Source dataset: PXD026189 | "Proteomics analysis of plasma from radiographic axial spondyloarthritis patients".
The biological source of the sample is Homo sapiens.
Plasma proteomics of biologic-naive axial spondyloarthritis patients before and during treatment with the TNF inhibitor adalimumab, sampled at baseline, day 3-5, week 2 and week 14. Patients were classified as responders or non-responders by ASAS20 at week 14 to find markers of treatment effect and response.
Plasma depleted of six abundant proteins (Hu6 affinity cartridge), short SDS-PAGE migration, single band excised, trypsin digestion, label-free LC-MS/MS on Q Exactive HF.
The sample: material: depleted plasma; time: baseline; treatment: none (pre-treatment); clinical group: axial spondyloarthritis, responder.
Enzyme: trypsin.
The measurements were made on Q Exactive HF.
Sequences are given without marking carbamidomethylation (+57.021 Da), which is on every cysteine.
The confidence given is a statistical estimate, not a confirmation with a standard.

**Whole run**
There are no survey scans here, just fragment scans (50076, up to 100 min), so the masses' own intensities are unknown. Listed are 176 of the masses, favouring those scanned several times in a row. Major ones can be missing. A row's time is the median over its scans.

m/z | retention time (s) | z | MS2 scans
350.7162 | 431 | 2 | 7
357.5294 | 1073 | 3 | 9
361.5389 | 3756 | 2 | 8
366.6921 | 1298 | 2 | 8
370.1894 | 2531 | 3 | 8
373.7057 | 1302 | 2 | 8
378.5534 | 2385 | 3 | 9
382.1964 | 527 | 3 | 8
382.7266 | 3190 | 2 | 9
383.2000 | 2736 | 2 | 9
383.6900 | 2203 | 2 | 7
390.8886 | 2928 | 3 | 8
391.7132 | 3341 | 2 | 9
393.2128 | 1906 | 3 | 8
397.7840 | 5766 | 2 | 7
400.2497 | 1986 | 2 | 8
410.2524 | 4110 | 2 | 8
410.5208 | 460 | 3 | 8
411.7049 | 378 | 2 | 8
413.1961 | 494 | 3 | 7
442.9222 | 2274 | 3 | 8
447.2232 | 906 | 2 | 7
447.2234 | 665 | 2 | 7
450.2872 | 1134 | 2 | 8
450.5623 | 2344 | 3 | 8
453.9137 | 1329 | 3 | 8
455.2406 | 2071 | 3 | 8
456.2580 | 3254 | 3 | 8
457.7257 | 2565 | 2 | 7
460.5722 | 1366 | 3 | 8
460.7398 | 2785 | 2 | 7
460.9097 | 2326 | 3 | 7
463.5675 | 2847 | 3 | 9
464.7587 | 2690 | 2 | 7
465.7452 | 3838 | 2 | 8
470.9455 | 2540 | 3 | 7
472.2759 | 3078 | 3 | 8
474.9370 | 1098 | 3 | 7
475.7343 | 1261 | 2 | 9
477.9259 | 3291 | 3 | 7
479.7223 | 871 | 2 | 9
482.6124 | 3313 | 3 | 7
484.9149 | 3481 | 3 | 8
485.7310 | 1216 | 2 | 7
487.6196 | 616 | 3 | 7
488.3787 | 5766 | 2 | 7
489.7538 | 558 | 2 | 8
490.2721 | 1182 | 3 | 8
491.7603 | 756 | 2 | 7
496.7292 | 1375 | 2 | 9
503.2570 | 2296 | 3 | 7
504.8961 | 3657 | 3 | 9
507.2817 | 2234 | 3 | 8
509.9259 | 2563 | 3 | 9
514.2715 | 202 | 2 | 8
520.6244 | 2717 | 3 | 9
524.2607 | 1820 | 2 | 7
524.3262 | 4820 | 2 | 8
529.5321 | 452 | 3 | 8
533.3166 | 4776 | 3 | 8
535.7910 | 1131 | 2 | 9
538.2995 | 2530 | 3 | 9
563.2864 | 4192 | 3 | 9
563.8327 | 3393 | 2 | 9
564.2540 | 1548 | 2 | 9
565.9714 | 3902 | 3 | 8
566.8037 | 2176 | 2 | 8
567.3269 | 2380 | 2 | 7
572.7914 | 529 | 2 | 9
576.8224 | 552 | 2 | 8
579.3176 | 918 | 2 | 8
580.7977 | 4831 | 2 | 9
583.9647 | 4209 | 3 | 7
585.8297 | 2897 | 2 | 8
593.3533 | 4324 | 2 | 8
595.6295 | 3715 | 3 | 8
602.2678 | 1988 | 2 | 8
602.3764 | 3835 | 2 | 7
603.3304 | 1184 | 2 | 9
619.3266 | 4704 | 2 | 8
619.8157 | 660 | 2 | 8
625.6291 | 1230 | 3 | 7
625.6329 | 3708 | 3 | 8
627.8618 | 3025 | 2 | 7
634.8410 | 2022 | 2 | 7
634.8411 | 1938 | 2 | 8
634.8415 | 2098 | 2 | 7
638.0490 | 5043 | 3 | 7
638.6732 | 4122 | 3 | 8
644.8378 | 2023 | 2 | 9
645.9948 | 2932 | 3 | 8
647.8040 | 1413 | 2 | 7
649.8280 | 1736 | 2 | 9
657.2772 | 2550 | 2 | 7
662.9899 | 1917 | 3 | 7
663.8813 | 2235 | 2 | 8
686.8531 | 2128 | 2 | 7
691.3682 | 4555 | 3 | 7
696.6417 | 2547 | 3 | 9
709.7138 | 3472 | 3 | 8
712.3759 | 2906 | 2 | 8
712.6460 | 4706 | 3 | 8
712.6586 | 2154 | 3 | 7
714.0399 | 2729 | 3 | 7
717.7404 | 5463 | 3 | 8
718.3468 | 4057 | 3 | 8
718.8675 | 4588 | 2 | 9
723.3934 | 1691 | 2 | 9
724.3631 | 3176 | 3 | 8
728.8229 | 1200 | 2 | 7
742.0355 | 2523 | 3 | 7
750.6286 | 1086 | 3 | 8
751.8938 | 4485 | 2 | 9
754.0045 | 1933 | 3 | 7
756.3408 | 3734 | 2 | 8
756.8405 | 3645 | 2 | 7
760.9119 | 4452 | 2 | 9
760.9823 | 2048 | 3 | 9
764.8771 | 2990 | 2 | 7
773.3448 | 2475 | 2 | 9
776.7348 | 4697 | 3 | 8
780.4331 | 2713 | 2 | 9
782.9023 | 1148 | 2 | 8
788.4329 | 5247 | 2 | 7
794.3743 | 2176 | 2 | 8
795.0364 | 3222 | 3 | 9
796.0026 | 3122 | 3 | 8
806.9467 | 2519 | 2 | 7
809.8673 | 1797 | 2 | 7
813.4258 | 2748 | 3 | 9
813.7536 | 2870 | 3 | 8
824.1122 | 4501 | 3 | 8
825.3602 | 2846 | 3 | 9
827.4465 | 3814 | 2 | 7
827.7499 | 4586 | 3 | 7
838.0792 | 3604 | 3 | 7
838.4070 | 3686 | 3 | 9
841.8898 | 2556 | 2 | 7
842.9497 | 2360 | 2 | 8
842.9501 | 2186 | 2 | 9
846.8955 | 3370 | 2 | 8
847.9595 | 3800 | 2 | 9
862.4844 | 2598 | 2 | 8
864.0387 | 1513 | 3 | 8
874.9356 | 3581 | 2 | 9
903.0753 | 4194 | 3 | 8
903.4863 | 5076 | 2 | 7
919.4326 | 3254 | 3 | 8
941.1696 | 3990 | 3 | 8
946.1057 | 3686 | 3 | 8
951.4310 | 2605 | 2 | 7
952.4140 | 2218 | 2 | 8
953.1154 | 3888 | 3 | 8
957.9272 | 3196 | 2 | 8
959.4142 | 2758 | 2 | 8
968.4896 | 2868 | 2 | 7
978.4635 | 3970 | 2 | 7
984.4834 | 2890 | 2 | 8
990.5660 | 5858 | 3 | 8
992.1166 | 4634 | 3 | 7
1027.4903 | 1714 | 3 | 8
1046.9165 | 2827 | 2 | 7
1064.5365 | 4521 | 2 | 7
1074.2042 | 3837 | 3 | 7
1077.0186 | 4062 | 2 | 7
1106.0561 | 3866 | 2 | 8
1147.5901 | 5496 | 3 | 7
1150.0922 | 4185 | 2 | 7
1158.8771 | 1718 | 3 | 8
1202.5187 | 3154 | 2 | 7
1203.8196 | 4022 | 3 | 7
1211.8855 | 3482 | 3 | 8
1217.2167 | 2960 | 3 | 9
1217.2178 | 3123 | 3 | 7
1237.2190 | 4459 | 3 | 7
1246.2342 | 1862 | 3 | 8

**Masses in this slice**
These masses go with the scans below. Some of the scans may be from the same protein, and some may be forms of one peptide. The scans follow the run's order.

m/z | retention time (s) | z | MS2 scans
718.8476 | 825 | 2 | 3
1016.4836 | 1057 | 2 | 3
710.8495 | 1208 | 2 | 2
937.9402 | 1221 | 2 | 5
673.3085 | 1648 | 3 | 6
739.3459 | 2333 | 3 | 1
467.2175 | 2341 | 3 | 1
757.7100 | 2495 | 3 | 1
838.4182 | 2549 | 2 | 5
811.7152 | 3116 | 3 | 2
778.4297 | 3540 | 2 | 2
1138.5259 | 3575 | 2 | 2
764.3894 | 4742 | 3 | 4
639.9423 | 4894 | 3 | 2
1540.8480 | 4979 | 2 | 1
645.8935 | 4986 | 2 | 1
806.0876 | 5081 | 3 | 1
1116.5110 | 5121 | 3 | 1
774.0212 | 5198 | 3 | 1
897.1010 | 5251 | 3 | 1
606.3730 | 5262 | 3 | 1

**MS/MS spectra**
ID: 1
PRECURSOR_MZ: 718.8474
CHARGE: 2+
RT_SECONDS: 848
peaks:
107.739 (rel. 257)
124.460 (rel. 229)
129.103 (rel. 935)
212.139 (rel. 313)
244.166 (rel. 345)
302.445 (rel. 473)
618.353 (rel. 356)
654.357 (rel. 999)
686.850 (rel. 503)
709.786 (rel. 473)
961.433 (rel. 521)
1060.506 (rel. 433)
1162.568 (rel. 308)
ID: KM(ox)TVTDQVNCPK - very likely, 90%
Fragment matches: y1-H2O at 129.103 | b2-CH4SO at 212.139 | y2 at 244.166 | precursor-CH4SO++ at 686.850 | y8 at 961.433 | y9 at 1060.506

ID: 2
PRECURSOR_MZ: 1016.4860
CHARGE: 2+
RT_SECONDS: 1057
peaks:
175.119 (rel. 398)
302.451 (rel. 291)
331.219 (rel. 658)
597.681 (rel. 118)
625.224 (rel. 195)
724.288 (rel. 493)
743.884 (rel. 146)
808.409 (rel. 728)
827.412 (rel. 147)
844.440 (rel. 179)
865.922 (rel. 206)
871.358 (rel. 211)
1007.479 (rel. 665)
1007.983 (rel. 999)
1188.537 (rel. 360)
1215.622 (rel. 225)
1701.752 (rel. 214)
ID: ATEDEGSEQKIPEATN(deam)RR - very likely, 90%
Fragment matches: y1 at 175.119 | y2 at 331.219 | y13++ at 743.884 | y14++ at 808.409 | y7-NH3 at 827.412 | y7 at 844.440 | y15++ at 865.922 | precursor-H2O++ at 1007.479 | precursor-NH3++ at 1007.983 | b11 at 1188.537 | b16 at 1701.752

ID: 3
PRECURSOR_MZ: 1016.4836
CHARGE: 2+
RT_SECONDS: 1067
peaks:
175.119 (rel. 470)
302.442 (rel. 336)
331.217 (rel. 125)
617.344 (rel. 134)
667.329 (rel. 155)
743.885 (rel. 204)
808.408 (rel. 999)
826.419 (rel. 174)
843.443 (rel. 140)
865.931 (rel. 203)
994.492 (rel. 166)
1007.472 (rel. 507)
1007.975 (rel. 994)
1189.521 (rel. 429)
The same precursor as scan 2 and at about the same time. A modification may sit on another residue here, which would move the fragments between the two sites. The peaks in common include scan 2's y1, y2, y13++, y14++ and y15++.
ID: ATEDEGSEQ(deam)KIPEATNRR - likely, 80%
Fragment matches: y1 at 175.119 | y2 at 331.217 | y5 at 617.344 | y13++ at 743.885 | y14++ at 808.408 | y7-NH3 at 826.419 | y7 at 843.443 | y15++ at 865.931 | precursor-H2O++ at 1007.472 | precursor-NH3++ at 1007.975 | b11 at 1189.521

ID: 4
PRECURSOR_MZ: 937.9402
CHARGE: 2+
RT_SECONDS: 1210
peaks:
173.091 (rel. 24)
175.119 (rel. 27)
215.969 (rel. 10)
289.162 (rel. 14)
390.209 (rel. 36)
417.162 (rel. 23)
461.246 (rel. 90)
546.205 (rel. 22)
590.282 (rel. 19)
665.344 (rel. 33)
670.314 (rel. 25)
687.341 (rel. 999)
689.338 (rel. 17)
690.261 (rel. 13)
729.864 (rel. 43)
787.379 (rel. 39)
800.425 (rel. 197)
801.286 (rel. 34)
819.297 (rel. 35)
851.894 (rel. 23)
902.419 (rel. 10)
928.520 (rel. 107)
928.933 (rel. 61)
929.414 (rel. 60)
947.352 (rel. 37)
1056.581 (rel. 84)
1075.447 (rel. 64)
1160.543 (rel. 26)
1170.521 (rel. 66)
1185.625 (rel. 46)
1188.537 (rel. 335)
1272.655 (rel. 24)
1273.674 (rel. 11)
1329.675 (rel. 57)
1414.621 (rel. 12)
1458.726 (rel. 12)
Against scan 2, the neutral mass is about 157.09 Da lighter. The peaks in common include scan 2's b11 and y1. Moved by the same mass, divided by the ion's charge: that scan's y7 to 687.341 (y6 here), y13++ to 665.344 (y12++ here), y14++ to 729.864 (y13++ here), y15++ to 787.379 (y14++ here).
ID: ATEDEGSEQKIPEATNR - near certain, 99%
Fragment matches: b2 at 173.091 | y1 at 175.119 | y2 at 289.162 | y3 at 390.209 | b4 at 417.162 | y4 at 461.246 | b5 at 546.205 | y5 at 590.282 | y12++ at 665.344 | y6-NH3 at 670.314 | y6 at 687.341 | b7 at 690.261 | y13++ at 729.864 | y14++ at 787.379 | y7 at 800.425 | b8-H2O at 801.286 | b8 at 819.297 | y15++ at 851.894 | y16++ at 902.419 | y8 at 928.520 | precursor-H2O++ at 928.933 | precursor-NH3++ at 929.414 | b9 at 947.352 | y9 at 1056.581 | b10 at 1075.447 | a11 at 1160.543 | b11-H2O at 1170.521 | y10 at 1185.625 | b11 at 1188.537 | y11 at 1272.655 | y12 at 1329.675 | b13 at 1414.621 | y13 at 1458.726

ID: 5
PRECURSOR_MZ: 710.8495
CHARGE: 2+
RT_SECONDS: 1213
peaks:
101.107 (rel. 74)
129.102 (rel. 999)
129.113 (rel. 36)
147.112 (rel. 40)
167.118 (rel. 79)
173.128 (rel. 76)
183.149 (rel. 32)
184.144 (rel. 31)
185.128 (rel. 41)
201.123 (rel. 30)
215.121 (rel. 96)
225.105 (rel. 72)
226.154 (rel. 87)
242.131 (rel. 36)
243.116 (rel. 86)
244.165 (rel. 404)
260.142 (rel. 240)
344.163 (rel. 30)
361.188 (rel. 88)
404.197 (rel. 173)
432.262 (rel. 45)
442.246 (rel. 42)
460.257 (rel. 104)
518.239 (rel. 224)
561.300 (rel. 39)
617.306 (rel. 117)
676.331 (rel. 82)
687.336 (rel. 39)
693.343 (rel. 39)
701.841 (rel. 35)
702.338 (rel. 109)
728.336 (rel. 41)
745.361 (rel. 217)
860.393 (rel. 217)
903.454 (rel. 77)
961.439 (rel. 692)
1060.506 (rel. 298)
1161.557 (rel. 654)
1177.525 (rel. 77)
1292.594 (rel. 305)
Against scan 1, this peptide measures about 16.00 Da lighter. The peaks in common include that scan's y2, y8 and y9.
ID: KMTVTDQVNCPK - near certain, 99%
Fragment matches: a1 at 101.107 | y1-H2O at 129.102 | y1 at 147.112 | internal TV-CO at 173.128 | internal TV at 201.123 | y2-H2O at 226.154 | b2-H2O at 242.131 | b2-NH3 at 243.116 | y2 at 244.165 | b2 at 260.142 | b3-NH3 at 344.163 | b3 at 361.188 | y3 at 404.197 | a4 at 432.262 | b4-H2O at 442.246 | b4 at 460.257 | y4 at 518.239 | b5 at 561.300 | y5 at 617.306 | b6 at 676.331 | precursor-H2O++ at 701.841 | precursor-NH3++ at 702.338 | y6-NH3 at 728.336 | y6 at 745.361 | y7 at 860.393 | b8 at 903.454 | y8 at 961.439 | y9 at 1060.506 | y10 at 1161.557 | b10 at 1177.525 | y11 at 1292.594

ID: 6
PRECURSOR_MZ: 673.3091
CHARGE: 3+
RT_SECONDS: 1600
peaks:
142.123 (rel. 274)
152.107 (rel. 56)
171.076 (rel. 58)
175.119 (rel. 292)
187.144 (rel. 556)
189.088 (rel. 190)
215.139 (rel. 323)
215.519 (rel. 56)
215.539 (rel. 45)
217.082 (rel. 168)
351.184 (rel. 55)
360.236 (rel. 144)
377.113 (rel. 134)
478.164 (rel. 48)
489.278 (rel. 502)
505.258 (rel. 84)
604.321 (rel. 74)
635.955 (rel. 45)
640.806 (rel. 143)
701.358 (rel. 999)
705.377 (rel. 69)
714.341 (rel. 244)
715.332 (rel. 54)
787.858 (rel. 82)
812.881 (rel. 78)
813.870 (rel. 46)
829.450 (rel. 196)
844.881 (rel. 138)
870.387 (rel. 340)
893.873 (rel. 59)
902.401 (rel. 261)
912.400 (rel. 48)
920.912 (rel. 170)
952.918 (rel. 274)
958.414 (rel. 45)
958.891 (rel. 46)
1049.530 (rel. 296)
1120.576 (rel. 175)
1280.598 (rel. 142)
ID: ITDNM(ox)FCAGYKPDEGKR - near certain, 99%
Fragment matches: y1 at 175.119 | a2 at 187.144 | internal TD-CO at 189.088 | b2 at 215.139 | internal TD at 217.082 | y6++ at 351.184 | y3 at 360.236 | internal DNM(ox) at 377.113 | internal TDNM(ox) at 478.164 | y4 at 489.278 | y11++ at 640.806 | y6 at 701.358 | y12++ at 714.341 | y13++ at 787.858 | y14-CH4SO++ at 812.881 | y7 at 829.450 | y14++ at 844.881 | y15-NH3++ at 893.873 | y15++ at 902.401 | y16++ at 952.918 | y9 at 1049.530 | y10 at 1120.576 | y11 at 1280.598

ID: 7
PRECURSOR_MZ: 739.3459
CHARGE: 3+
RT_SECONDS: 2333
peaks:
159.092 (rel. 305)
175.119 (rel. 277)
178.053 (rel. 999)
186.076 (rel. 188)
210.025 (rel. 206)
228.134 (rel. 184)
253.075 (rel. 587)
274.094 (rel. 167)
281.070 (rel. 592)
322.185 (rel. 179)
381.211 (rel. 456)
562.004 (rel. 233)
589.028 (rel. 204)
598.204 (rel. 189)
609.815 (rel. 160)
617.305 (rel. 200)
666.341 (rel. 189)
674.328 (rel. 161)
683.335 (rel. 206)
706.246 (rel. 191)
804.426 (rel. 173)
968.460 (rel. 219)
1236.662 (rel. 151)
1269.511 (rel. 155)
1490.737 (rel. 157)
ID: unassigned

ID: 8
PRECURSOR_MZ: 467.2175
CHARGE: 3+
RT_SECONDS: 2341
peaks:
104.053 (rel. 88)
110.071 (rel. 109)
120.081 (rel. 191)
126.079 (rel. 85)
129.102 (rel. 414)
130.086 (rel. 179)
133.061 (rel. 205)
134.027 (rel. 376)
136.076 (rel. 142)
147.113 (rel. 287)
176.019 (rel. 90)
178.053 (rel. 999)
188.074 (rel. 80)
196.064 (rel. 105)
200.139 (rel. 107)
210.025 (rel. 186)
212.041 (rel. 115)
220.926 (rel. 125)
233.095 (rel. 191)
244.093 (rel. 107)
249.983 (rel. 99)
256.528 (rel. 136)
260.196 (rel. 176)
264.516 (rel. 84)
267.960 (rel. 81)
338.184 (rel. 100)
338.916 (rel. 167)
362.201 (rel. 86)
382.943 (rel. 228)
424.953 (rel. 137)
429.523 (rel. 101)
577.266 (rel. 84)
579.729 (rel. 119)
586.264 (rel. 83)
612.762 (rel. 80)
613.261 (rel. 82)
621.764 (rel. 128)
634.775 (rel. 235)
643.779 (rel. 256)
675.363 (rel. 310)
ID: VENEKTEGTNLK and a calcium ion in place of two protons (+37.947 Da), position not fixed by the fragments - toss-up, 40%
Fragment matches: y1-H2O at 129.102 | y1-NH3 at 130.086 | y1 at 147.113 | y2 at 260.196 | y10-H2O++ at 577.266 | y10++ at 586.264

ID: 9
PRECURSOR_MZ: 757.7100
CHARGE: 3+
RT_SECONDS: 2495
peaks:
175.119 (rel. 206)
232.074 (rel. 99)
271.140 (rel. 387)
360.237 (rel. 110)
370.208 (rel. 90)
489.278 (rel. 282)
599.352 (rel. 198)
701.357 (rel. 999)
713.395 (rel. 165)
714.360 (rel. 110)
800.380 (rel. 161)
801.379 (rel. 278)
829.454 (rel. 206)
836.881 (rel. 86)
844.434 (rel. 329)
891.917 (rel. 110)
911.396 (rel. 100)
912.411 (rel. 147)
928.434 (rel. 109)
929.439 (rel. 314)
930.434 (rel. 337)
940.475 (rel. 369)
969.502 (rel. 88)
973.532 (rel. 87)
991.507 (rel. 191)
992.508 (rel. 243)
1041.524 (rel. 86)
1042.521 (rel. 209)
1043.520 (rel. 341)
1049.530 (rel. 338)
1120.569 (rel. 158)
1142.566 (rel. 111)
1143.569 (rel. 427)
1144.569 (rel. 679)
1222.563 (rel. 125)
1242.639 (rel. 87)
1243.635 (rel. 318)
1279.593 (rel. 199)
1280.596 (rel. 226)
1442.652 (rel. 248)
Relative to scan 6, this peptide measures about 253.20 Da heavier. Recurring here: scan 6's y1, y3, y4, y6, y7, y9, y10 and y11.
ID: IRITDNMFCAGYKPDEGKR - very likely, 90%
Fragment matches: y1 at 175.119 | internal CA at 232.074 | y3 at 360.237 | y4 at 489.278 | b5 at 599.352 | y6 at 701.357 | b6 at 713.395 | y7 at 829.454 | y14++ at 836.881 | b7 at 844.434 | b15++ at 891.917 | b8 at 991.507 | y8 at 992.508 | y9 at 1049.530 | y10 at 1120.569 | b10 at 1222.563 | b11 at 1279.593 | y11 at 1280.596 | b12 at 1442.652

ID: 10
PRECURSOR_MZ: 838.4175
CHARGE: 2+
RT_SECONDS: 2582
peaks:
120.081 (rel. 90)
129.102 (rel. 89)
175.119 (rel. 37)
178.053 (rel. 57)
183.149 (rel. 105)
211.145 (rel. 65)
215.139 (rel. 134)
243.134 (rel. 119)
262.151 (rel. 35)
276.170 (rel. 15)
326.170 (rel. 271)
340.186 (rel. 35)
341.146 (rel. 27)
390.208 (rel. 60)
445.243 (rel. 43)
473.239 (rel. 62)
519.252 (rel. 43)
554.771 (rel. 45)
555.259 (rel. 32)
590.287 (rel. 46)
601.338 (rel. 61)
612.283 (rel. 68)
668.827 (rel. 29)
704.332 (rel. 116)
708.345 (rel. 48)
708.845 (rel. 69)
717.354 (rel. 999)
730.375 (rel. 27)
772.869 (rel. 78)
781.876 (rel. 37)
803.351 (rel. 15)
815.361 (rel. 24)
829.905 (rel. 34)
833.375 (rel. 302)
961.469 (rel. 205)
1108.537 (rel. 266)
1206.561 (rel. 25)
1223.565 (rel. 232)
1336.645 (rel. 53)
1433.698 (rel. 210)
ID: LQ(deam)PLDFKENAEQSR - near certain, 99%
Fragment matches: Imm-F at 120.081 | y1 at 175.119 | internal PL-CO at 183.149 | internal PL at 211.145 | a2 at 215.139 | b2 at 243.134 | y2 at 262.151 | internal FK at 276.170 | internal PLD at 326.170 | b3 at 340.186 | y3 at 390.208 | internal PLDF at 473.239 | y4 at 519.252 | y9++ at 554.771 | y5 at 590.287 | internal PLDFK at 601.338 | y10++ at 612.283 | y11++ at 668.827 | y6 at 704.332 | y12-H2O++ at 708.345 | y12-NH3++ at 708.845 | y12++ at 717.354 | internal PLDFKE at 730.375 | y13-H2O++ at 772.869 | y13++ at 781.876 | y7-H2O at 815.361 | precursor-NH3++ at 829.905 | y7 at 833.375 | y8 at 961.469 | y9 at 1108.537 | y10 at 1223.565 | y11 at 1336.645 | y12 at 1433.698

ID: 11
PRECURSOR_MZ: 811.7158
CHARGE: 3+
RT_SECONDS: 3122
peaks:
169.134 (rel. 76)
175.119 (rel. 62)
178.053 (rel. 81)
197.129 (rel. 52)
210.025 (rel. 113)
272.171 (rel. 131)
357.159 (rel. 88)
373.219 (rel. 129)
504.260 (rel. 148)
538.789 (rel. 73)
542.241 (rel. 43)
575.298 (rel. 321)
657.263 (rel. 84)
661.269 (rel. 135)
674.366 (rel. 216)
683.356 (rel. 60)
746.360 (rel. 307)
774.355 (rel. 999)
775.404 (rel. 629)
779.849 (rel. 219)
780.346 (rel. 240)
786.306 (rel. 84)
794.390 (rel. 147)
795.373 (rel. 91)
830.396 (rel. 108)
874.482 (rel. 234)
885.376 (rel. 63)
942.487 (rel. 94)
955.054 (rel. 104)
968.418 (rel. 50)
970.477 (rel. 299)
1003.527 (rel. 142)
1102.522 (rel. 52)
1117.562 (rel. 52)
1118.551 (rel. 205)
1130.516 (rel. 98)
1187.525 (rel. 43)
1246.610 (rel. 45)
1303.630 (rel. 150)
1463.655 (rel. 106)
ID: RQECSIPVCGQDQ(deam)VTVAMTPR - very likely, 95%
Fragment matches: internal PV-CO at 169.134 | y1 at 175.119 | internal PV at 197.129 | y2 at 272.171 | internal PVC at 357.159 | y3 at 373.219 | y4 at 504.260 | internal PVCGQ at 542.241 | y5 at 575.298 | internal PVCGQD at 657.263 | b5 at 661.269 | y6 at 674.366 | a6 at 746.360 | b6 at 774.355 | y7 at 775.404 | y15++ at 830.396 | y8 at 874.482 | a8 at 942.487 | b8 at 970.477 | y9 at 1003.527 | y10 at 1118.551 | b9 at 1130.516 | b10 at 1187.525 | y11 at 1246.610 | y12 at 1303.630 | y13 at 1463.655

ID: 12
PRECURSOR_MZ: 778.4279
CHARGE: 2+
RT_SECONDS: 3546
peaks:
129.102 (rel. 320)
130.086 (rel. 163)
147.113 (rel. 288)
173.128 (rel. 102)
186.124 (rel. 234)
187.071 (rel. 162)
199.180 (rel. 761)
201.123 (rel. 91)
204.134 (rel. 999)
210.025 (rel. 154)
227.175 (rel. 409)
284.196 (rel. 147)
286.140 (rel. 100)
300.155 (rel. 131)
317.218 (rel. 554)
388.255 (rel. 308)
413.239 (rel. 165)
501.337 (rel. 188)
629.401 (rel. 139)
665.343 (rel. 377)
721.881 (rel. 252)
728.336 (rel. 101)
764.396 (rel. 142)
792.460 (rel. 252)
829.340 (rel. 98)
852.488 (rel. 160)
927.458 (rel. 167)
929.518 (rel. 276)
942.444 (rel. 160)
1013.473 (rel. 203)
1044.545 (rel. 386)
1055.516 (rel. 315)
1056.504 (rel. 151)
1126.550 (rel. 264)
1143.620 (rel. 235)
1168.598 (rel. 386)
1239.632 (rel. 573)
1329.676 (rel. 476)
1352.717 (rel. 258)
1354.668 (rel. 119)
ID: LLGEVDHYQLALGK - near certain, 99%
Fragment matches: y1-H2O at 129.102 | y1-NH3 at 130.086 | y1 at 147.113 | y2-H2O at 186.124 | internal GE at 187.071 | a2 at 199.180 | y2 at 204.134 | b2 at 227.175 | b3 at 284.196 | internal GEV at 286.140 | internal LGE at 300.155 | y3 at 317.218 | y4 at 388.255 | b4 at 413.239 | y5 at 501.337 | y6 at 629.401 | y12++ at 665.343 | y13++ at 721.881 | b7 at 764.396 | y7 at 792.460 | b8 at 927.458 | y8 at 929.518 | y9 at 1044.545 | b9 at 1055.516 | y10 at 1143.620 | b10 at 1168.598 | b11 at 1239.632 | y12 at 1329.676 | b12 at 1352.717

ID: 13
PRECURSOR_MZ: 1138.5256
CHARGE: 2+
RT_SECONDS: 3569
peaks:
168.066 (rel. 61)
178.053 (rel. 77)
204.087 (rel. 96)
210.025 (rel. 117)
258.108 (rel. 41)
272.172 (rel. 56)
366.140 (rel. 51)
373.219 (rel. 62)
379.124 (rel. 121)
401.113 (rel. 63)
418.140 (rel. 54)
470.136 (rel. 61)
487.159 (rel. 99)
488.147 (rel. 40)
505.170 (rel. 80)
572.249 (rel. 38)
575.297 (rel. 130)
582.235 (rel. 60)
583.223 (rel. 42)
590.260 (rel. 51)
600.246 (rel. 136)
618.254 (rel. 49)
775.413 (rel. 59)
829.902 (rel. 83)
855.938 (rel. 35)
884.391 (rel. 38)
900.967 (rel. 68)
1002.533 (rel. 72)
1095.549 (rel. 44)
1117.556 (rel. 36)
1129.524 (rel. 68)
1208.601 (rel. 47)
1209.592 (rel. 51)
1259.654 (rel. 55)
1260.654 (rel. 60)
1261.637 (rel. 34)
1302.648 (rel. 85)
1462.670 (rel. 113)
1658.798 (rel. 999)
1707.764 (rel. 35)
Compared with scan 11, this peptide measures about 157.09 Da lighter. Shared peaks include that scan's y2, y3, y5 and y7.
ID: QECSIPVCGQDQVTVAMTPR - near certain, 99%
Fragment matches: b2 at 258.108 | y2 at 272.172 | y3 at 373.219 | b3-NH3 at 401.113 | b3 at 418.140 | b4-H2O at 487.159 | b4-NH3 at 488.147 | b4 at 505.170 | y5 at 575.297 | a5 at 590.260 | b5-H2O at 600.246 | b5 at 618.254 | y7 at 775.413 | y15++ at 829.902 | y9 at 1002.533 | y10 at 1117.556 | precursor-H2O++ at 1129.524 | y12 at 1302.648 | y13 at 1462.670 | y15 at 1658.798

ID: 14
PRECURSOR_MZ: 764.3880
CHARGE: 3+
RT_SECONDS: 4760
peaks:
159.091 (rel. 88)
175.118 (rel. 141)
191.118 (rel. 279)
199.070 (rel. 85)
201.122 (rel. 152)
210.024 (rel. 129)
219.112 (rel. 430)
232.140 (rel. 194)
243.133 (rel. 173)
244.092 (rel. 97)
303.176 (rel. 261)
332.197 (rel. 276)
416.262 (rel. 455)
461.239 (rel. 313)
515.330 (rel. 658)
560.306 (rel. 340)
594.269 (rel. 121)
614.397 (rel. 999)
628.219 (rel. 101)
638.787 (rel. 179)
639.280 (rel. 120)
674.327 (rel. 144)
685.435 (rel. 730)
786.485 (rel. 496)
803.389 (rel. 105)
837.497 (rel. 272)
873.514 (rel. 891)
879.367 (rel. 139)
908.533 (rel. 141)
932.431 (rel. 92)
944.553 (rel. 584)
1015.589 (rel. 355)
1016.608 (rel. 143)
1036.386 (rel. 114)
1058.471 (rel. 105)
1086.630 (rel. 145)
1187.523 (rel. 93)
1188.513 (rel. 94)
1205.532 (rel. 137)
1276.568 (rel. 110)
ID: AFLEVNEEGSEAAASTAVVIAGR - near certain, 99%
Fragment matches: y1 at 175.118 | a2 at 191.118 | b2 at 219.112 | y2 at 232.140 | internal LE at 243.133 | internal NE at 244.092 | y3 at 303.176 | b3 at 332.197 | y4 at 416.262 | b4 at 461.239 | y5 at 515.330 | b5 at 560.306 | y6 at 614.397 | y7 at 685.435 | y8 at 786.485 | b7 at 803.389 | y9 at 873.514 | b8 at 932.431 | y10 at 944.553 | y11 at 1015.589 | b10-H2O at 1058.471 | y12 at 1086.630 | b11-H2O at 1187.523 | b11-NH3 at 1188.513 | b11 at 1205.532 | b12 at 1276.568

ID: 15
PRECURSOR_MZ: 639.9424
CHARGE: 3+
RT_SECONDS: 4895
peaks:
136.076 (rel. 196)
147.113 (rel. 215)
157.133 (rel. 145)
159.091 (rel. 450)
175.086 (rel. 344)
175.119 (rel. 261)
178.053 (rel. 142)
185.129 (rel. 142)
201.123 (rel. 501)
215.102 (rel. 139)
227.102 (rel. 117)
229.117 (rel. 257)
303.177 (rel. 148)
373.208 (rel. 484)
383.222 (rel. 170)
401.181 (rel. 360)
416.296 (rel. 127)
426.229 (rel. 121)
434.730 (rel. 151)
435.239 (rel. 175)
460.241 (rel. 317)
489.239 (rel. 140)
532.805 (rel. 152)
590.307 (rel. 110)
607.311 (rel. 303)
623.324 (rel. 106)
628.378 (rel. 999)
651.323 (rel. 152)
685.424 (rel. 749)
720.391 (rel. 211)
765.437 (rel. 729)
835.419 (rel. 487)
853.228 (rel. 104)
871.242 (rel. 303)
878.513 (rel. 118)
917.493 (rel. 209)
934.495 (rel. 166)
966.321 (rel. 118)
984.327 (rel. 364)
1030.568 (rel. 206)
ID: EQLQDM(ox)GLVDLFSPEK plus an iron(III) ion in place of three protons (+52.911 Da), site not determined - very likely, 90%
Fragment matches: y1 at 147.113 | y3 at 373.208 | y4 at 460.241 | y5 at 607.311 | y6 at 720.391 | y7 at 835.419 | b7-H2O at 853.228 | b7 at 871.242 | y8 at 934.495 | b8-H2O at 966.321 | b8 at 984.327

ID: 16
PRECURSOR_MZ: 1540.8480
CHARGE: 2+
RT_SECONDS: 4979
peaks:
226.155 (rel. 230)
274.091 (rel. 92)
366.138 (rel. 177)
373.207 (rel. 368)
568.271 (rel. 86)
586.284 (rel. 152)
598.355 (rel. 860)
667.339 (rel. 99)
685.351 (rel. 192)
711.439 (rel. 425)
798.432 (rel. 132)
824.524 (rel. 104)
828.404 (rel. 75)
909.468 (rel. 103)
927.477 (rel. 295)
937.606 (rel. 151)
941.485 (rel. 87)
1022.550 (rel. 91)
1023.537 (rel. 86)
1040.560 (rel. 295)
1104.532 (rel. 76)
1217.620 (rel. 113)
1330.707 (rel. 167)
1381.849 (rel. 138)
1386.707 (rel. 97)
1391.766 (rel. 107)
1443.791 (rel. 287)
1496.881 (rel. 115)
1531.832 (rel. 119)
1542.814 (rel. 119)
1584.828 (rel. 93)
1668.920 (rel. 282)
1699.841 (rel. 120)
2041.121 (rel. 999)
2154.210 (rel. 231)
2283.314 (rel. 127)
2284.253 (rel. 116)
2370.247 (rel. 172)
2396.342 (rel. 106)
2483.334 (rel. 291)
ID: VAEGTQVLELPFKGDDITMVLILPKPEK - very likely, 90%
Fragment matches: internal PK at 226.155 | y3 at 373.207 | b6-H2O at 568.271 | b6 at 586.284 | y5 at 598.355 | b7-H2O at 667.339 | b7 at 685.351 | y6 at 711.439 | b8 at 798.432 | y7 at 824.524 | b9-H2O at 909.468 | b9 at 927.477 | y8 at 937.606 | b10-H2O at 1022.550 | b10-NH3 at 1023.537 | b10 at 1040.560 | y12 at 1381.849 | y13 at 1496.881 | precursor-H2O++ at 1531.832 | b15 at 1584.828 | y15 at 1668.920 | b16 at 1699.841 | y18 at 2041.121 | y19 at 2154.210 | b22 at 2370.247 | y21 at 2396.342 | b23 at 2483.334

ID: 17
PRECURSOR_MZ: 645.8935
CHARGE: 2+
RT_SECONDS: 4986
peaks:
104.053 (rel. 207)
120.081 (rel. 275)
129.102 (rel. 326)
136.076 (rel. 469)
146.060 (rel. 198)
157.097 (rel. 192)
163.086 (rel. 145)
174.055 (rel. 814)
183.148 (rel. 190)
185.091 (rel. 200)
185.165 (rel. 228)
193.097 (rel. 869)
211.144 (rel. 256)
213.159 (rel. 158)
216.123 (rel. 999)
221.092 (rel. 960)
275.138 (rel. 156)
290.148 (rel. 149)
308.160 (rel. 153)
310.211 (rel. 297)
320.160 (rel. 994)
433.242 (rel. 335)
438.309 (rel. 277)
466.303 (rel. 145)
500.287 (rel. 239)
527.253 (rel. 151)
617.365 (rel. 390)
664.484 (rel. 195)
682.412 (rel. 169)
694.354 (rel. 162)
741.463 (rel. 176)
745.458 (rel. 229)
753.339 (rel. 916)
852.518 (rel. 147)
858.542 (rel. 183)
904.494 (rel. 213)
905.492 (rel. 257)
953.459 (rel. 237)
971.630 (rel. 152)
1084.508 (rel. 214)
ID: GYVIIKPLVW(kyn)V - very likely, 90%
Fragment matches: Imm-Y at 136.076 | a2 at 193.097 | b2 at 221.092 | y2-H2O at 290.148 | y2 at 308.160 | internal PLV at 310.211 | b3 at 320.160 | b4 at 433.242 | internal KPLV at 438.309 | internal PLVW(kyn) at 500.287 | y5 at 617.365 | y6 at 745.458 | y7 at 858.542 | y8 at 971.630

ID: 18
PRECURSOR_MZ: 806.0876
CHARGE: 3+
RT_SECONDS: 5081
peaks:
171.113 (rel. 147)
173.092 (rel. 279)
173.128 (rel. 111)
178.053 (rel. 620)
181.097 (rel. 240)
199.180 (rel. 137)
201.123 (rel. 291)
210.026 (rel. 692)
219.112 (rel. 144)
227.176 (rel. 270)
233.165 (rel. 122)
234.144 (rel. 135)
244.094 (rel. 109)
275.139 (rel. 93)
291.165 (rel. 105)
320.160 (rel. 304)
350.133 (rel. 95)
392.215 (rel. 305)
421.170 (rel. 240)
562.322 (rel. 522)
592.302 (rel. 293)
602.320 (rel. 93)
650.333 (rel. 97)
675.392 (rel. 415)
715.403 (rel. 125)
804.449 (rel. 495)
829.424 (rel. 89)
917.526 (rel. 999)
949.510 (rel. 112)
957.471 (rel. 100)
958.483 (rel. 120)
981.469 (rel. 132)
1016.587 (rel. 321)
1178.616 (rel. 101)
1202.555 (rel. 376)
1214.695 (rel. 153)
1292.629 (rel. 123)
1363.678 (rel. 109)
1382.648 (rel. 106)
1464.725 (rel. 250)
ID: ILLM(ox)DLNEEDPTVLELGITGSK - near certain, 99%
Fragment matches: internal LG at 171.113 | internal TV-CO at 173.128 | a2 at 199.180 | internal TV at 201.123 | b2 at 227.176 | y2 at 234.144 | internal NE at 244.094 | y3 at 291.165 | y4 at 392.215 | y6 at 562.322 | b5 at 602.320 | y7 at 675.392 | b6 at 715.403 | y8 at 804.449 | y9 at 917.526 | b8 at 958.483 | y10 at 1016.587 | b10 at 1202.555 | y12 at 1214.695 | b12-H2O at 1382.648

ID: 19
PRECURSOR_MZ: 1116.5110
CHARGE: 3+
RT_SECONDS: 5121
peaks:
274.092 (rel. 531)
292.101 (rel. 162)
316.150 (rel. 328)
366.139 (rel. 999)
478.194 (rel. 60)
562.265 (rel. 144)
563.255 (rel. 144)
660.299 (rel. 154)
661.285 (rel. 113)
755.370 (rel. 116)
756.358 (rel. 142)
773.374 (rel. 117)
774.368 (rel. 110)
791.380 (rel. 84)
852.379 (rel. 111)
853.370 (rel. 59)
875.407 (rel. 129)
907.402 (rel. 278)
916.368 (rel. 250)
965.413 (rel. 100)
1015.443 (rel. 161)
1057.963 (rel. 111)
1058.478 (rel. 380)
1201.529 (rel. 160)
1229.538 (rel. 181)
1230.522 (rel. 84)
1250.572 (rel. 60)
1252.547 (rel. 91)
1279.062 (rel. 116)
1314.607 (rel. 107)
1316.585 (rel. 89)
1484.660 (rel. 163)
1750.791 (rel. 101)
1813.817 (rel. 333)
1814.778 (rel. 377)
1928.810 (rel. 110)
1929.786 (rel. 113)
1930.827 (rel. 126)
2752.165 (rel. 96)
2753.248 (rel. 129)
ID: SLDFNTLVDN(deam)ISVDPETGDLWVGCHPNGM(ox)K - likely, 80%
Fragment matches: b3 at 316.150 | internal DFNT at 478.194 | y5 at 562.265 | b6-H2O at 660.299 | b6-NH3 at 661.285 | b7-H2O at 773.374 | b7-NH3 at 774.368 | b7 at 791.380 | y8-CH4SO at 852.379 | y16-CH4SO++ at 875.407 | y16++ at 907.402 | y8 at 916.368 | y9 at 1015.443 | y19++ at 1057.963 | y10 at 1201.529 | y22++ at 1229.538 | y23++ at 1279.062 | y11 at 1314.607 | y16 at 1813.817 | y17 at 1928.810 | y25-H2O at 2753.248

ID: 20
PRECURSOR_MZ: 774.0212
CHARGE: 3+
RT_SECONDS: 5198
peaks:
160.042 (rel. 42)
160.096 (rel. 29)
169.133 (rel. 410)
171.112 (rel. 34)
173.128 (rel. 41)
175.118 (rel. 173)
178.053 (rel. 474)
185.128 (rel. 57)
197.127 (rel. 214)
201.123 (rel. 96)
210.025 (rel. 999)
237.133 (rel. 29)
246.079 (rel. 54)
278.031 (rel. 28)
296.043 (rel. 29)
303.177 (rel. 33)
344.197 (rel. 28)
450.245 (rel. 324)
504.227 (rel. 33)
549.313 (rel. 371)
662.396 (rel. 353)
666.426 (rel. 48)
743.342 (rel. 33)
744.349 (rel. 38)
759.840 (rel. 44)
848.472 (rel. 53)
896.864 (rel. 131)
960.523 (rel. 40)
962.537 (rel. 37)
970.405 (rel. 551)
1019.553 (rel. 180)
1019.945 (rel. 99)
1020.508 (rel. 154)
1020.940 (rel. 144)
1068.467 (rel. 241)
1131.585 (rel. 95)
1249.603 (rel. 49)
ID: ALPVFCDMDTEGGGWLVFQR plus a sodium ion in place of a proton (+21.982 Da), site not determined - very likely, 90%
Fragment matches: internal PV-CO at 169.133 | y1 at 175.118 | b2 at 185.128 | internal PV at 197.127 | y2 at 303.177 | internal PVF at 344.197 | y3 at 450.245 | internal PVFC at 504.227 | y4 at 549.313 | y5 at 662.396 | y6 at 848.472 | y15++ at 896.864 | y16++ at 970.405 | y17++ at 1019.945 | y18++ at 1068.467

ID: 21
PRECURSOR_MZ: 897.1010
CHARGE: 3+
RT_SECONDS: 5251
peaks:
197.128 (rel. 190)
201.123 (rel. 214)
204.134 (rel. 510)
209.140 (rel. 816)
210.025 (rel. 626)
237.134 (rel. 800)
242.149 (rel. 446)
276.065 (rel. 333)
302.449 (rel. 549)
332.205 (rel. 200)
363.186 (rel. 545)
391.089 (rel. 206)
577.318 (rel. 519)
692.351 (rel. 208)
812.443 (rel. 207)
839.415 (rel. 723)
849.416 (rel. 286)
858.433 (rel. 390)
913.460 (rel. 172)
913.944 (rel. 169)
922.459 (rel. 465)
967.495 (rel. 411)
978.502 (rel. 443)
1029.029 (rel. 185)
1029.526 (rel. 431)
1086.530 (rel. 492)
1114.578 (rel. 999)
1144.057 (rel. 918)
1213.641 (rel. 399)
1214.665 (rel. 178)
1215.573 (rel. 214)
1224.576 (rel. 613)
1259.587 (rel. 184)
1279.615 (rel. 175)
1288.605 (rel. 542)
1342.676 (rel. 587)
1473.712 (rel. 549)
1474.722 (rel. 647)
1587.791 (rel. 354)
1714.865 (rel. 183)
ID: LGACN(deam)DTLQQLMEVFKFDTISEK at M+1 - likely, 80%; else LGACNDTLQQ(deam)LMEVFKFDTISEK at M+1 - long shot, 10%
Fragment matches (first sequence): internal IS at 201.123 | b3 at 242.149 | internal CN(deam) at 276.065 | y3 at 363.186 | internal CN(deam)D at 391.089 | y5 at 577.318 | y6 at 692.351 | y7 at 839.415 | y14-NH3++ at 849.416 | y15-NH3++ at 913.460 | y8 at 967.495 | y16++ at 978.502 | y17++ at 1029.029 | y17++ iso1 at 1029.526 | y18++ at 1086.530 | y9 at 1114.578 | y19++ at 1144.057 | y10 at 1213.641 | b11 at 1215.573 | y21++ at 1259.587 | y22-NH3++ at 1279.615 | y11 at 1342.676 | y12 at 1473.712 | y12 iso1 at 1474.722 | y14 at 1714.865

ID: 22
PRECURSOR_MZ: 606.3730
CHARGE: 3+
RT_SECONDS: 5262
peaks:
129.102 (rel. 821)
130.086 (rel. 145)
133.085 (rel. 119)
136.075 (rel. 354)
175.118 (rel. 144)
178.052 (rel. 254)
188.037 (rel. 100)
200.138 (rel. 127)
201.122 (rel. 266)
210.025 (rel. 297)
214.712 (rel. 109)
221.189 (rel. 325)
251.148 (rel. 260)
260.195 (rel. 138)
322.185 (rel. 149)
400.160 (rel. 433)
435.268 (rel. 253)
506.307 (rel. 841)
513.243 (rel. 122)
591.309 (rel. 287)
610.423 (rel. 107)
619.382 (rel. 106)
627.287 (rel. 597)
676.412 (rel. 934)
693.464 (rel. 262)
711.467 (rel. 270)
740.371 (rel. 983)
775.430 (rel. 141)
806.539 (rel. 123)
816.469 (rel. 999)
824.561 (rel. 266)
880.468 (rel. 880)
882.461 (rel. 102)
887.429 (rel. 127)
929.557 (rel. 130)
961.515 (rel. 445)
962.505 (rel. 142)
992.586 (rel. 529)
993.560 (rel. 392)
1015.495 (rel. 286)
ID: AKLIALTLLGM(ox)GLALFR - near certain, 99%
Fragment matches: y1 at 175.118 | b2 at 200.138 | y2 at 322.185 | y3 at 435.268 | y4 at 506.307 | b6 at 610.423 | y5 at 619.382 | y6 at 676.412 | b7-H2O at 693.464 | b7 at 711.467 | b8-H2O at 806.539 | y8-CH4SO at 816.469 | b8 at 824.561 | y8 at 880.468 | y9-CH4SO at 929.557 | y9 at 993.560

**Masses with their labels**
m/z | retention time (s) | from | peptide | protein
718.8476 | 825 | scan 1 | KM(ox)TVTDQVNCPK | APOD
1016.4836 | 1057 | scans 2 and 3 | ATEDEGSEQKIPEATN(deam)RR | SERPINC1
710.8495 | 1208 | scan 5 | KMTVTDQVNCPK | APOD
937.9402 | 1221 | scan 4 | ATEDEGSEQKIPEATNR | SERPINC1
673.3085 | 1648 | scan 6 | ITDNM(ox)FCAGYKPDEGKR | F2
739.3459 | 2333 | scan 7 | unknown | -
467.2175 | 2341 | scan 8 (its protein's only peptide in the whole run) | VENEKTEGTNLK and a calcium ion in place of two protons (+37.947 Da), position not fixed by the fragments (only a guess) | CENPF, if the peptide is right (rests on one peptide)
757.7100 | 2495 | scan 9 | IRITDNMFCAGYKPDEGKR | F2
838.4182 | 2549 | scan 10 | LQ(deam)PLDFKENAEQSR | SERPINC1
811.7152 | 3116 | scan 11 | RQECSIPVCGQDQ(deam)VTVAMTPR | F2
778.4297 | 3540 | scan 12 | LLGEVDHYQLALGK | FCN3
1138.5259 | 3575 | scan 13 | QECSIPVCGQDQVTVAMTPR | F2
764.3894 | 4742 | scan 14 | AFLEVNEEGSEAAASTAVVIAGR | SERPINC1
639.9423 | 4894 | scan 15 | EQLQDM(ox)GLVDLFSPEK with an iron(III) ion in place of three protons (+52.911 Da); the site is not settled | SERPINC1
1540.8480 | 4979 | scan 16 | VAEGTQVLELPFKGDDITMVLILPKPEK | SERPINC1
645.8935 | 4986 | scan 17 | GYVIIKPLVW(kyn)V | APCS
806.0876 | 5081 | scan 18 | ILLM(ox)DLNEEDPTVLELGITGSK | PON1
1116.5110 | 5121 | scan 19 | SLDFNTLVDN(deam)ISVDPETGDLWVGCHPNGM(ox)K (uncertain) | PON1, if the peptide is right
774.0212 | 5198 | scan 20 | ALPVFCDMDTEGGGWLVFQR, carrying a sodium ion in place of a proton (+21.982 Da) at an undetermined site | FCN3
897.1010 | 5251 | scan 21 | LGACN(deam)DTLQQLMEVFKFDTISEK at M+1 (uncertain) | SERPINC1
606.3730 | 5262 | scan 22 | AKLIALTLLGM(ox)GLALFR | PON1

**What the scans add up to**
- Scans 2, 4, 10, 14, 15, 16 and 21: 7 peptides of Antithrombin-III (SERPINC1, P01008). These scans cover residues 62-79, 124-146, 202-215, 295-322, 365-380 and 403-425 of its 464 residues. Scan 3 may belong here too.
- Scans 6, 9, 11 and 13: 4 peptides of Prothrombin (F2, P00734). These scans cover residues 178-198 and 542-560 of its 622 residues.
- Scans 12 and 20: 2 peptides of Ficolin-3 (FCN3, O75636). These scans cover residues 116-135 and 200-213 of its 299 residues.
- Scans 18 and 22: 2 peptides of Serum paraoxonase/arylesterase 1 (PON1, P27169). These scans cover residues 2-18 and 85-106 of its 355 residues. Scan 19 may belong here too.